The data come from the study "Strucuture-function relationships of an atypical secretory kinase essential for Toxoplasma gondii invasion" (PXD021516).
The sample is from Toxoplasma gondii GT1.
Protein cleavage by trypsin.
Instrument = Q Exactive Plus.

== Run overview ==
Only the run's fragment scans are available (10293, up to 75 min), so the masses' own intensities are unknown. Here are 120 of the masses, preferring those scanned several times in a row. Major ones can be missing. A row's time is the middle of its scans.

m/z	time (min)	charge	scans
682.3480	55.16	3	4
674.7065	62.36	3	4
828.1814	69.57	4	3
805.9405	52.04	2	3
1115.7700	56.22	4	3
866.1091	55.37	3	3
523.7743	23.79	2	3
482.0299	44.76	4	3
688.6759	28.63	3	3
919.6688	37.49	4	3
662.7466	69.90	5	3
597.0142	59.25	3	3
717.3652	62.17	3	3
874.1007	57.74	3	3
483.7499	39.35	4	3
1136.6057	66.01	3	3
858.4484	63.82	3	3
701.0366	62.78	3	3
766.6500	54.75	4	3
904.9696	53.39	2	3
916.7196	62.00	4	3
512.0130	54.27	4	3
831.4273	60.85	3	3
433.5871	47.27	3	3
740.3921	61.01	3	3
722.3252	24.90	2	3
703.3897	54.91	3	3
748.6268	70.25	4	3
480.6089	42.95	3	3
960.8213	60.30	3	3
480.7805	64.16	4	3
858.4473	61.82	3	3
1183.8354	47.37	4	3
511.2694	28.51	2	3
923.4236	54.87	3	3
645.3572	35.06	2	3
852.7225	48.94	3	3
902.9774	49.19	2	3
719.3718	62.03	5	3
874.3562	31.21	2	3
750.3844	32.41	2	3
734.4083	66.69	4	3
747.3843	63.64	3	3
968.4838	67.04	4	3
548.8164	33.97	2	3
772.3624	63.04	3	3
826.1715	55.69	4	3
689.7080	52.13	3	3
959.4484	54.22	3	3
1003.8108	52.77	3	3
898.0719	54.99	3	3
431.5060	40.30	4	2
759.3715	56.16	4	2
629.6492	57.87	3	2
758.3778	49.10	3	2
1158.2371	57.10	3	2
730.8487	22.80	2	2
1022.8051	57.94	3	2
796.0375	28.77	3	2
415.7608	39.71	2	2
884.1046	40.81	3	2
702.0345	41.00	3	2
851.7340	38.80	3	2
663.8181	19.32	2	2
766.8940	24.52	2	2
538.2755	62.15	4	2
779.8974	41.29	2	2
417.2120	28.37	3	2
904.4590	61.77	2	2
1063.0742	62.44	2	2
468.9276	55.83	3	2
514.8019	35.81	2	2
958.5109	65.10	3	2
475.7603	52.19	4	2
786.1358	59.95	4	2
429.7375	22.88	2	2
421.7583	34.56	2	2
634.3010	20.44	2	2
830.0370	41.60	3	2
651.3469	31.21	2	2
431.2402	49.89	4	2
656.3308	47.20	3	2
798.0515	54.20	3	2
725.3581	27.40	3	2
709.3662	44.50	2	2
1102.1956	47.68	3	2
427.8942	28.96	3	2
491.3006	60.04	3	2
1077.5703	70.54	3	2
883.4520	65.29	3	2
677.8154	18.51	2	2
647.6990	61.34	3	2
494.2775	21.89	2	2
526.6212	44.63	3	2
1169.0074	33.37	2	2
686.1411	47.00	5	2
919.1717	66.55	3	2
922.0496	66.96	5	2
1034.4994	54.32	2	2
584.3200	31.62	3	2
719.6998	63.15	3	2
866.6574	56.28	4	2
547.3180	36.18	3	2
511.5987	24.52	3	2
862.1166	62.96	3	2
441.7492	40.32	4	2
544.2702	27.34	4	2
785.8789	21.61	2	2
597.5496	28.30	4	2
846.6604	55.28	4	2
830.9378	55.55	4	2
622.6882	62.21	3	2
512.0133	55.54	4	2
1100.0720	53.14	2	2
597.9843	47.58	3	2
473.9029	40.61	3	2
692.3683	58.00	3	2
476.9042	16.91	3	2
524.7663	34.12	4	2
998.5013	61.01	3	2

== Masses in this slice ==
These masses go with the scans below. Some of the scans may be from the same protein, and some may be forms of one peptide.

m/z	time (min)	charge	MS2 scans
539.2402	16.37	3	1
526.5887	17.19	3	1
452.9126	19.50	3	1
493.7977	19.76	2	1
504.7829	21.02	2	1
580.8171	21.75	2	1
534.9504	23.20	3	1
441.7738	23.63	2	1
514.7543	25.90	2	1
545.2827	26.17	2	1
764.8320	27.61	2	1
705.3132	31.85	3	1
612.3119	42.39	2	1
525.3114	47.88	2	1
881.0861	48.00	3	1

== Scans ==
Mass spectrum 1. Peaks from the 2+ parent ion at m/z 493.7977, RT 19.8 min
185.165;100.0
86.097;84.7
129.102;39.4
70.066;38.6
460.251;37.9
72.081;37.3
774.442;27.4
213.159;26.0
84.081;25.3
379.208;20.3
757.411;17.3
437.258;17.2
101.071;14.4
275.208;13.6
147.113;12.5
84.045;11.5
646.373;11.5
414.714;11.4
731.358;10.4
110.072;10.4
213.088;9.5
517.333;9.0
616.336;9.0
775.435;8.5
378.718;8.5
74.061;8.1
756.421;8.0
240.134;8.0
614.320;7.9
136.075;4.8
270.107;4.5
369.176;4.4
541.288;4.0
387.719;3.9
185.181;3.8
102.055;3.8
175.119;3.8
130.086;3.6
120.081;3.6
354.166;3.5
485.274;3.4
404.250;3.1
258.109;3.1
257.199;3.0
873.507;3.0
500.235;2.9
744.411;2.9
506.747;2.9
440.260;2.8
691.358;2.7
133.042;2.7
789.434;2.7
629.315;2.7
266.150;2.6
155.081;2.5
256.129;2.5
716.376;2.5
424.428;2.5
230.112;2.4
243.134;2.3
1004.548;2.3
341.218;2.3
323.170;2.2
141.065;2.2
Peak identities: y1 +K (147.113), y2 +K (275.208), y3 +E (404.250), y4 +L (517.333), y5 +E (646.373), y6 +Q (774.442), y6 2+ (387.719), y7 +V (873.507), y7 2+ (437.258), b2 +LV (213.159), b3 +Q (341.218), y1-H2O (129.102), y1-NH3 (130.086), y2-H2O (257.199), y6-H2O (756.421), y6-NH3 (757.411), y6-H2O 2+ (378.718), y6-NH3 2+ (379.208), a2 (185.165), int QE-CO (230.112), int EL (243.134), int QE (258.109), int QELE (500.235), imm V (72.081), imm E-H2O (84.045), imm K-NH3 (84.081), imm L/I (86.097), imm Q (101.071), imm E (102.055)
Proposed sequence: LVQELEKK (0.99)
Protein: 40S ribosomal protein S7 (TGGT1_239100, A0A125YZ18)

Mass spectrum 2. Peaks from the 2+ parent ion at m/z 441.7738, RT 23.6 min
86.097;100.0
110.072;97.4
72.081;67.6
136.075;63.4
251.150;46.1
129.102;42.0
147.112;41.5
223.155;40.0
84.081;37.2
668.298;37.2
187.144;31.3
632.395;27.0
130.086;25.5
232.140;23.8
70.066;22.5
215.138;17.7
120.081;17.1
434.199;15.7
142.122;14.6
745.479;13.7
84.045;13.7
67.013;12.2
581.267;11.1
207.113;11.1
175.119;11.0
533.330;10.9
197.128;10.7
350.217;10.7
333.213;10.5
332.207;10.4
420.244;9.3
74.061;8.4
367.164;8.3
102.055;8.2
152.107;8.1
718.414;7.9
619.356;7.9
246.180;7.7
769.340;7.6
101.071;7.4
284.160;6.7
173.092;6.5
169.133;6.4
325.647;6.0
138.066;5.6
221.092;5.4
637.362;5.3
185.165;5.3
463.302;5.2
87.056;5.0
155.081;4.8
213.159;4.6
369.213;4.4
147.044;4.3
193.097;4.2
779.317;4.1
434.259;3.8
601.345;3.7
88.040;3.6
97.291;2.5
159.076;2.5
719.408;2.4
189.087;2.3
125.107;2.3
Peak identities: y1 +K (147.112), y2 +V (246.180), y3 +S (333.213), y4 +S (420.244), y5 +I (533.330), y6 +V (632.395), y7 +L (745.479), b2 +HL (251.150), b3 +V (350.217), b4 +I (463.302), b6 +SS (637.362), y1-H2O (129.102), y1-NH3 (130.086), b3-H2O (332.207), b6-H2O (619.356), a2 (223.155), int LV-CO (185.165), int LV (213.159), imm V (72.081), imm K-NH3 (84.081), imm L/I (86.097), imm H (110.072)
Proposed sequence: HLVISSVK (0.99)
Protein: 40S ribosomal protein S7 (TGGT1_239100, A0A125YZ18)
Likely interfering peptide: LTSFSDGR (2+, m/z 441.72): y1 (175.119), b2 (215.138), y2 (232.140), y4 (434.199), y5 (581.267), y6 (668.298), y7 (769.340)

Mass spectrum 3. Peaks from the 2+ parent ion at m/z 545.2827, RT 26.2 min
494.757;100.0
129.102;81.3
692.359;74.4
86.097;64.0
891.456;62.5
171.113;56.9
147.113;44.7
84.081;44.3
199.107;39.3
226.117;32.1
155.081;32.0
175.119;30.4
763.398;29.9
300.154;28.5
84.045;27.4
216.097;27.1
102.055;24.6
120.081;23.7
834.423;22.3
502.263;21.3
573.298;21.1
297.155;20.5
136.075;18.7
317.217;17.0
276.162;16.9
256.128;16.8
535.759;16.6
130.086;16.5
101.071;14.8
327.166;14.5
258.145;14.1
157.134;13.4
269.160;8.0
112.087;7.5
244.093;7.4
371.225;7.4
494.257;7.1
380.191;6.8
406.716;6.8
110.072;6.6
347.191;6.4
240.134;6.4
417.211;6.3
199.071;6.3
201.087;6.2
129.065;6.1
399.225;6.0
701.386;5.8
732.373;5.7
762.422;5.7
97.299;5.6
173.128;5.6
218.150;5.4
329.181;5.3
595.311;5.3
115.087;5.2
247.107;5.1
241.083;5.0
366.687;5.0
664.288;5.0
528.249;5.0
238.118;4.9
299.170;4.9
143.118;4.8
Peak identities: y1 +K (147.113), y3 +AE (347.191), y4 +F (494.257), y5 +T (595.311), y6 +P (692.359), y7 +A (763.398), y8 +A (834.423), y9 +G (891.456), y10 2+ +P (494.757), b2 +TP (199.107), b3 +G (256.128), b4 +A (327.166), y1-H2O (129.102), y1-NH3 (130.086), y2-H2O (258.145), y3-H2O (329.181), b3-H2O (238.118), b5-H2O (380.191), a2 (171.113), a4 (299.170), int GA-CO (101.071), int GA (129.065), int PG (155.081), int AE (201.087), int PGA (226.117), int AAP (240.134), int PGAA (297.155), int APTF (417.211), imm E-H2O (84.045), imm K-NH3 (84.081), imm E (102.055), imm F (120.081)
Proposed sequence: TPGAAPTFAEK (0.99)
Protein: Uncharacterized protein (TGGT1_211250, S7UJP9)

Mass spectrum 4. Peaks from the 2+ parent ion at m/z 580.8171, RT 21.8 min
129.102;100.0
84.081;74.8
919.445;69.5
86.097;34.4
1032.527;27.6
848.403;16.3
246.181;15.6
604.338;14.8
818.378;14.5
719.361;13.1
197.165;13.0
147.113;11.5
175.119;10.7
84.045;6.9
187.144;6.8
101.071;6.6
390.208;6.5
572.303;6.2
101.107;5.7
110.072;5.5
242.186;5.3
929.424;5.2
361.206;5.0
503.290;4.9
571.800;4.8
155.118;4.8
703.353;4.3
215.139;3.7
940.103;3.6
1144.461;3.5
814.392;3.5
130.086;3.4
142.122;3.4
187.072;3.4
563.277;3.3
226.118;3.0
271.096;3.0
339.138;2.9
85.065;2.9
Peak identities: y1 +R (175.119), y4 +ASG (390.208), y5 +L (503.290), y6 +T (604.338), y7 +D (719.361), y8 +E (848.403), y9 +A (919.445), y10 +I (1032.527), b2 +KI (242.186), a1 (101.107), precursor-NH3 2+ (572.303), int TL-CO (187.144), int TL (215.139), imm E-H2O (84.045), imm K-NH3 (84.081), imm L/I (86.097)
Proposed sequence: KIAEDTLASGR (0.99)
Protein: Citrate synthase (TGGT1_268890, S7V4M3)

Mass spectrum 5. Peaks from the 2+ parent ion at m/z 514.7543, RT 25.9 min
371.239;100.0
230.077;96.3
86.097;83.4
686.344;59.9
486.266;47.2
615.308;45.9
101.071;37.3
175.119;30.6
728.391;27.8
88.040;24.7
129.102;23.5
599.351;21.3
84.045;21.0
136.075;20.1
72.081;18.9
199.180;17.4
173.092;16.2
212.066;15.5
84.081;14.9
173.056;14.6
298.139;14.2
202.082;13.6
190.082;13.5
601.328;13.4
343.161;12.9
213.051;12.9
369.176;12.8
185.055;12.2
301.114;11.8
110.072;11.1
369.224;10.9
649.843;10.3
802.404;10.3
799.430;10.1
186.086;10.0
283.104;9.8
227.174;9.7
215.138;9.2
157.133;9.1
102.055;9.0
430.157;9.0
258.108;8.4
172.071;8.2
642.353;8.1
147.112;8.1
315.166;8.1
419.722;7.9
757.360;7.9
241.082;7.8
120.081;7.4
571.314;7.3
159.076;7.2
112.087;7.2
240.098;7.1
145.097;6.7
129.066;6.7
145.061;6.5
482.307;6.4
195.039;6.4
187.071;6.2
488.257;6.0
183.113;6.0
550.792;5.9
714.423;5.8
Peak identities: y1 +R (175.119), y3 +PV (371.239), y4 +D (486.266), y5 +I (599.351), y6 +E (728.391), b2 +DG (173.056), b3 +Q (301.114), b4 +E (430.157), y7-H2O 2+ (419.722), b3-H2O (283.104), a1 (88.040), a2 (145.061), imm V (72.081), imm E-H2O (84.045), imm L/I (86.097), imm Q (101.071), imm E (102.055), imm R-NH3 (112.087)
Proposed sequence: DGQEIDPVR (0.99)
Protein: Citrate synthase (TGGT1_268890, S7V4M3)

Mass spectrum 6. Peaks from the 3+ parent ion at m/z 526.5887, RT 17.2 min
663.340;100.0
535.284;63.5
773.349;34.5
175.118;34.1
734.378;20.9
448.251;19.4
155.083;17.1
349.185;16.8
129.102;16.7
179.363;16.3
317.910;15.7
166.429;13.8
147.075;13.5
Peak identities: y1 +R (175.118), y3 +SS (349.185), y4 +V (448.251), y5 +S (535.284), y7 +GA (663.340), y8 +A (734.378), b6 (773.349)
Proposed sequence: TREEQEAAGASVSSR (0.99)
Protein: Transmembrane protein (TGGT1_289380, S7UQS3)

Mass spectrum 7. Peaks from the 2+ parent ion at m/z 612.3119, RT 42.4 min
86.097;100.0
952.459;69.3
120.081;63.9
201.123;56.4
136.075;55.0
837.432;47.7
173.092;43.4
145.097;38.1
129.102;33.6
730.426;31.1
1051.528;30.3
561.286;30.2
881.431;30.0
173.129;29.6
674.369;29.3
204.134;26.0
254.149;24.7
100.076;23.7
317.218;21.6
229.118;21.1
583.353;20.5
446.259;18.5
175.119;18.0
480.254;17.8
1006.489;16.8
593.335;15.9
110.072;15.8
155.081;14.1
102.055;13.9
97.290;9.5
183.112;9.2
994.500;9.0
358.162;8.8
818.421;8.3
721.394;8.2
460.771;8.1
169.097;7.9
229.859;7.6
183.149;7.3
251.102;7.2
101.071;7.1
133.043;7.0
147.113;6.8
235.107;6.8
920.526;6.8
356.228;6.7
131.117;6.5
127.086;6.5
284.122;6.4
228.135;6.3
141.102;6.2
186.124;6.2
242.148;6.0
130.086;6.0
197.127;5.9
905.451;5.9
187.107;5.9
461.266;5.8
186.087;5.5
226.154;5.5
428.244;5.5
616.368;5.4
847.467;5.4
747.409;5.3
Peak identities: y1 +K (147.113), y2 +G (204.134), y3 +L (317.218), y4 +E (446.259), y5 +D (561.286), y6 +L (674.369), y7 +Y (837.432), y8 +D (952.459), y9 +V (1051.528), b2 +AT (173.092), y1-H2O (129.102), y1-NH3 (130.086), y2-NH3 (187.107), b2-H2O (155.081), b3-H2O (254.149), a2 (145.097), int TV-CO (173.129), int TV-H2O (183.112), int TV (201.123), int LD (229.118), int LDE (358.162), imm L/I (86.097), imm E (102.055), imm Y (136.075)
Proposed sequence: ATVDYLDELGK (0.99)
Protein: Transmembrane protein (TGGT1_289380, S7UQS3)
Likely interfering peptide: KGVAINFVTSSDVEQLK (3+, m/z 612.33): b2 (186.124), b4 (356.228), b6 (583.353), y5 (616.368), b7 (730.426), y7 (818.421), y8 (905.451)

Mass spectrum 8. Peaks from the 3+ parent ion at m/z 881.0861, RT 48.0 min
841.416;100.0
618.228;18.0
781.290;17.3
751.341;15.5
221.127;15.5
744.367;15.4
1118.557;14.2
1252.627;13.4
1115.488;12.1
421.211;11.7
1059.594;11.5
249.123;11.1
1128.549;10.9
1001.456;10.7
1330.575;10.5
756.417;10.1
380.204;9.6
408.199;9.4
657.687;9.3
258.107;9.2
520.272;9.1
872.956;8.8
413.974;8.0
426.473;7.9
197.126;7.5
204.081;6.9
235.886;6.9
Peak identities: y6 (744.367), y7 +P (841.416), y7 2+ (421.211), y8 +C(cam) (1001.456), y9 +N (1115.488), y11 +SQ (1330.575), b2 +TF (249.123), a2 (221.127), int PV (197.126), int QE (258.107)
Proposed sequence: TFPVFVYGEATVSQNC(cam)PPNTQER (0.90)
Protein: AMP-binding enzyme (TGGT1_224890, S7UW69)

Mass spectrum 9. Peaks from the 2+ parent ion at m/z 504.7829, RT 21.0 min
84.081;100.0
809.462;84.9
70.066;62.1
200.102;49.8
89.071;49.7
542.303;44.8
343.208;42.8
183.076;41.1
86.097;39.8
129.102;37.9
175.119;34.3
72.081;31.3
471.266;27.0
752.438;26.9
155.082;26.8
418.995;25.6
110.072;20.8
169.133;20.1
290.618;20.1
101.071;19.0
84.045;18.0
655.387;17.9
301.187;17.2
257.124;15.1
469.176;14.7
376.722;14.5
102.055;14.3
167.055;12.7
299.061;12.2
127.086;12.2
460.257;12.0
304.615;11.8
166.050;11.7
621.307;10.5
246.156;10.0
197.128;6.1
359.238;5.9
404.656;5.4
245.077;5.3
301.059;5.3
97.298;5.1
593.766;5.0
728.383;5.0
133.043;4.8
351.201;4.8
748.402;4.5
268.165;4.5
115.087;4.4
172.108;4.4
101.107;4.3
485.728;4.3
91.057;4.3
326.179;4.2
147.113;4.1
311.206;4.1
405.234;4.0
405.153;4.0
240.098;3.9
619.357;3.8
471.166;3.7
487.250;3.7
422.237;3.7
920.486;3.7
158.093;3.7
Peak identities: y1 +R (175.119), y2 +A (246.156), y3 +P (343.208), y4 +Q (471.266), y5 +A (542.303), y6 +L (655.387), y7 +P (752.438), y7 2+ (376.722), y8 +G (809.462), y8 2+ (405.234), b2 +AQ (200.102), b3 +G (257.124), y1-NH3 (158.093), y3-NH3 (326.179), y9-NH3 (920.486), b2-NH3 (183.076), b3-NH3 (240.098), a2 (172.108), int GP-CO (127.086), int GP (155.082), int GPL (268.165), imm P (70.066), imm Q-NH3 (84.045), imm L/I (86.097), imm Q (101.071)
Proposed sequence: AQGPLAQPAR (0.99)
Protein: Transmembrane protein (TGGT1_289380, S7UQS3)

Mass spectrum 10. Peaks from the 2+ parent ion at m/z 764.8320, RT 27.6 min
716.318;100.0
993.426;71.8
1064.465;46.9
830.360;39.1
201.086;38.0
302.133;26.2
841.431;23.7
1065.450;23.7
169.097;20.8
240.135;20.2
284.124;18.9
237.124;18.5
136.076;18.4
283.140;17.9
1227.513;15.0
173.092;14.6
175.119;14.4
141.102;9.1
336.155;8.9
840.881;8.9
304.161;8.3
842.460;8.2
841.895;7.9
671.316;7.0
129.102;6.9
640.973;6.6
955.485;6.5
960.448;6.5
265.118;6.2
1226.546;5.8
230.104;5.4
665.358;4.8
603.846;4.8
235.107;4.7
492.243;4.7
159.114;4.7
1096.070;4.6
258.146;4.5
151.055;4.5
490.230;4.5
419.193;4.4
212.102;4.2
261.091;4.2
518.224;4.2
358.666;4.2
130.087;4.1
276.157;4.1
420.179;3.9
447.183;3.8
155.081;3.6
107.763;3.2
Peak identities: y1 +R (175.119), y2 +E (304.161), y6 (716.318), y6 2+ (358.666), y7 +N (830.360), y8 +Y (993.426), y9 +A (1064.465), y10 +Y (1227.513), b2 +AE (201.086), b3 +T (302.133), b3-H2O (284.124), b4-H2O (447.183), b5-H2O (518.224), a2 (173.092), int PG (155.081), int NP (212.102), int YA (235.107), int TY-CO (237.124), int TY (265.118), int TYA (336.155), imm Y (136.076)
Proposed sequence: AETYAYNPGEEER (0.99)
Protein: AMP-binding enzyme (TGGT1_224890, S7UW69)

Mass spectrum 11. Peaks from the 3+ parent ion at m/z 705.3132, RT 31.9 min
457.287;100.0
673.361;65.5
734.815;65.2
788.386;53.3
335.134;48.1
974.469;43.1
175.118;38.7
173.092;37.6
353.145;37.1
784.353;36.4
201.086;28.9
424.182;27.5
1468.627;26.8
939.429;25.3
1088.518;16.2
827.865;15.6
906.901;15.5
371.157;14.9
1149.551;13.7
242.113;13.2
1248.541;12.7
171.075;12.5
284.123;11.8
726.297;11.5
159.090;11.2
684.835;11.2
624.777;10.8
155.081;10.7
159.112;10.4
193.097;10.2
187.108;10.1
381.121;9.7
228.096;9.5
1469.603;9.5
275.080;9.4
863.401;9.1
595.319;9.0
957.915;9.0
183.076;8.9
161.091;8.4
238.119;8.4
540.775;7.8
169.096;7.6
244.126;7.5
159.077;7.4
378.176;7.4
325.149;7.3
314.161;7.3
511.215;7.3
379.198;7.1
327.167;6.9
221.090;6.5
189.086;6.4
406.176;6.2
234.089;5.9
Peak identities: y1 +R (175.118), y4 +PGK (457.287), y6 +SE (673.361), y7 +D (788.386), y8 +W (974.469), y9 +N (1088.518), y10 +C(cam) (1248.541), y10 2+ (624.777), y12 +GY (1468.627), y12 2+ (734.815), y13 2+ +V (784.353), y14 2+ +S (827.865), y16 2+ +SA (906.901), b2 +EA (201.086), y12-NH3 2+ (726.297), b2-H2O (183.076), b3-H2O (284.123), b4-H2O (371.157), a2 (173.092), int PG (155.081), int SA (159.077), int SV-CO (159.112), int TS-CO (161.091), int SV-H2O (169.096), int TS-H2O (171.075), int SV (187.108), int TS (189.086), int GY-CO (193.097), int GY (221.090), int C(cam)N (275.080), int GYC(cam) (381.121), imm W (159.090)
Proposed sequence: EATSASVGYC(cam)NWDSEPGKR (0.99)
Protein: AMP-binding enzyme (TGGT1_224890, S7UW69)

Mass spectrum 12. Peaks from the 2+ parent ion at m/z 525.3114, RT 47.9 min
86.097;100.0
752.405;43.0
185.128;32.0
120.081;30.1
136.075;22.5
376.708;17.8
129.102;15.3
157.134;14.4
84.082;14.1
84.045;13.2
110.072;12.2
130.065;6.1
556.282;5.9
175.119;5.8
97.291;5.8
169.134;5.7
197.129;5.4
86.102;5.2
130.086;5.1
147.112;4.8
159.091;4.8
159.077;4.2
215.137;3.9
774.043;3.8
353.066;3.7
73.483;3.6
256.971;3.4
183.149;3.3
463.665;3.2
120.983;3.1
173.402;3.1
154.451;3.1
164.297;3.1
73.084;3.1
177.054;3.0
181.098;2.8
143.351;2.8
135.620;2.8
Peak identities: y1 +R (175.119), y4 +YFA (556.282), y6 +PV (752.405), y6 2+ (376.708), b2 +LA (185.128), a2 (157.134), int PV-CO (169.134), int PV (197.129), imm L/I (86.097), imm F (120.081), imm Y (136.075)
Proposed sequence: LALPVYFAR (0.85)
Protein: ATP-binding cassette G family transporter ABCG84 (TGGT1_289350, S7VYI6)

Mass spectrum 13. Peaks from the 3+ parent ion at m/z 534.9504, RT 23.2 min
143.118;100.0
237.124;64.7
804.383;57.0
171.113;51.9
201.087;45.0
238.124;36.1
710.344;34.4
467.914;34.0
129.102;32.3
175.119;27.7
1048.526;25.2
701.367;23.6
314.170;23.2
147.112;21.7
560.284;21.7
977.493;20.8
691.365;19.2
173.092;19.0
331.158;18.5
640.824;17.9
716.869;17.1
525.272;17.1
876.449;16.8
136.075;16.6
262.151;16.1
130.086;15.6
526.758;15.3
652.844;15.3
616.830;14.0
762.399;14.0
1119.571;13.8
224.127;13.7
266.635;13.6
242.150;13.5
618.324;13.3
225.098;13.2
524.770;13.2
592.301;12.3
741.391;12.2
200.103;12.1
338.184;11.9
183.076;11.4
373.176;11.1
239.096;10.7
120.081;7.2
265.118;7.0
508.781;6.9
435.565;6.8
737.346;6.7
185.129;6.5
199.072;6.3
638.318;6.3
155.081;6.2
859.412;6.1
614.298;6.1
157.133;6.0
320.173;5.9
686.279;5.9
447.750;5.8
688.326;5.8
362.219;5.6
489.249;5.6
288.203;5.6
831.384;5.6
Peak identities: y1 +K (147.112), y6 (691.365), y7 +A (762.399), y8 +N (876.449), y9 +T (977.493), y9 2+ (489.249), y10 +A (1048.526), y10 2+ (524.770), y11 +A (1119.571), y11 2+ (560.284), y12 2+ +L (616.830), y14 2+ +AE (716.869), b2 +AV (171.113), b3 +A (242.150), y1-H2O (129.102), y1-NH3 (130.086), y8-NH3 (859.412), a2 (143.118), int AEL (314.170), y10 2+ 13C (525.272)
Proposed sequence: AVAELAATNAGTEKEK (0.99)
Protein: Transmembrane protein (TGGT1_289380, S7UQS3)

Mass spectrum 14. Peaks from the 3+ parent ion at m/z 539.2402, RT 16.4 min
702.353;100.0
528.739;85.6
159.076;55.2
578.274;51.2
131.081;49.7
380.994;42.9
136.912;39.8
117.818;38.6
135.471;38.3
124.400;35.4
Peak identities: y7 (702.353), y10 2+ +C(cam)GH (528.739), y11 2+ +V (578.274), b2 +SA (159.076), a2 (131.081)
Proposed sequence: SAAC(cam)AVC(cam)GHPGQGTSR (0.90)
Protein: AMP-binding enzyme (TGGT1_224890, S7UW69)

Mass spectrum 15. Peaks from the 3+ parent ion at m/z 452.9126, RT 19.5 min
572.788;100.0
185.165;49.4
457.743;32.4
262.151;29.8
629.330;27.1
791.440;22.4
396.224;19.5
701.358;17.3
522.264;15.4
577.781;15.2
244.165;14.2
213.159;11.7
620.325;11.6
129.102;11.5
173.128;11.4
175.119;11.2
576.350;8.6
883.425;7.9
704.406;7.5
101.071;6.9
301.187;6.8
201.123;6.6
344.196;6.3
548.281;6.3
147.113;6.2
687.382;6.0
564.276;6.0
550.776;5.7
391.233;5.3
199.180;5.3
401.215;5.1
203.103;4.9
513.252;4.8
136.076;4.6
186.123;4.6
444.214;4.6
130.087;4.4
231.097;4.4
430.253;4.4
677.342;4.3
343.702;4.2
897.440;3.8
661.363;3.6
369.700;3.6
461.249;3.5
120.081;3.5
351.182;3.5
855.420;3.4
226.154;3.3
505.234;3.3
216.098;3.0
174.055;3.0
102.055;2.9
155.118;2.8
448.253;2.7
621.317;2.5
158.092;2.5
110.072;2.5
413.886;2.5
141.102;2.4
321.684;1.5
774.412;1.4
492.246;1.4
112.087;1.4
Peak identities: y1 +R (175.119), y2 +S (262.151), y4 +NE (505.234), y6 +PV (701.358), y6 2+ (351.182), y8 2+ +GR (457.743), y9 2+ +E (522.264), y10 2+ +T (572.788), y11 2+ +L (629.330), b2 +VL (213.159), y1-NH3 (158.092), y10-NH3 2+ (564.276), y11-H2O 2+ (620.325), a2 (185.165), int TE-CO (203.103), int TE (231.097), imm E (102.055), imm R-NH3 (112.087)
Proposed sequence: VLTEGRPVNESR (0.99)
Protein: Transmembrane protein (TGGT1_289380, S7UQS3)

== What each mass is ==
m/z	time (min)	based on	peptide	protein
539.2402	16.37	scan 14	SAAC(cam)AVC(cam)GHPGQGTSR	AMP-binding enzyme (S7UW69)
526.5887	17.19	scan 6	TREEQEAAGASVSSR	Transmembrane protein (S7UQS3)
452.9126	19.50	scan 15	VLTEGRPVNESR	Transmembrane protein (S7UQS3)
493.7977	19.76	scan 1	LVQELEKK	40S ribosomal protein S7 (A0A125YZ18)
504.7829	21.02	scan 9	AQGPLAQPAR	Transmembrane protein (S7UQS3)
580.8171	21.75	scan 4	KIAEDTLASGR	Citrate synthase (S7V4M3)
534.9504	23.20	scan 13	AVAELAATNAGTEKEK	Transmembrane protein (S7UQS3)
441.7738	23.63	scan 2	HLVISSVK	40S ribosomal protein S7 (A0A125YZ18)
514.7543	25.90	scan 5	DGQEIDPVR	Citrate synthase (S7V4M3)
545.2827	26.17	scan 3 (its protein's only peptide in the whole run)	TPGAAPTFAEK	Uncharacterized protein (S7UJP9) (rests on one peptide)
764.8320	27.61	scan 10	AETYAYNPGEEER	AMP-binding enzyme (S7UW69)
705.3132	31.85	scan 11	EATSASVGYC(cam)NWDSEPGKR	AMP-binding enzyme (S7UW69)
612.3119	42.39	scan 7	ATVDYLDELGK	Transmembrane protein (S7UQS3)
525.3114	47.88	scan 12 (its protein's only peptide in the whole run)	LALPVYFAR	ATP-binding cassette G family transporter ABCG84 (S7VYI6) (rests on one peptide)
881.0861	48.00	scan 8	TFPVFVYGEATVSQNC(cam)PPNTQER	AMP-binding enzyme (S7UW69)

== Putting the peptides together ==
- Scans 1 and 2: 2 peptides of 40S ribosomal protein S7 (TGGT1_239100, A0A125YZ18). These scans cover residues 44-51 and 83-90 of its 196 residues.
- Scans 4 and 5: 2 peptides of Citrate synthase (TGGT1_268890, S7V4M3). These scans cover residues 316-324 and 423-433 of its 560 residues.
- Scans 6, 7, 9, 13 and 15: 5 peptides of Transmembrane protein (TGGT1_289380, S7UQS3). These scans cover residues 234-245, 447-461, 571-580, 616-626 and 751-766 of its 921 residues.
- Scans 8, 10, 11 and 14: 4 peptides of AMP-binding enzyme (TGGT1_224890, S7UW69). These scans cover residues 550-572, 580-598, 711-726 and 764-776 of its 1075 residues.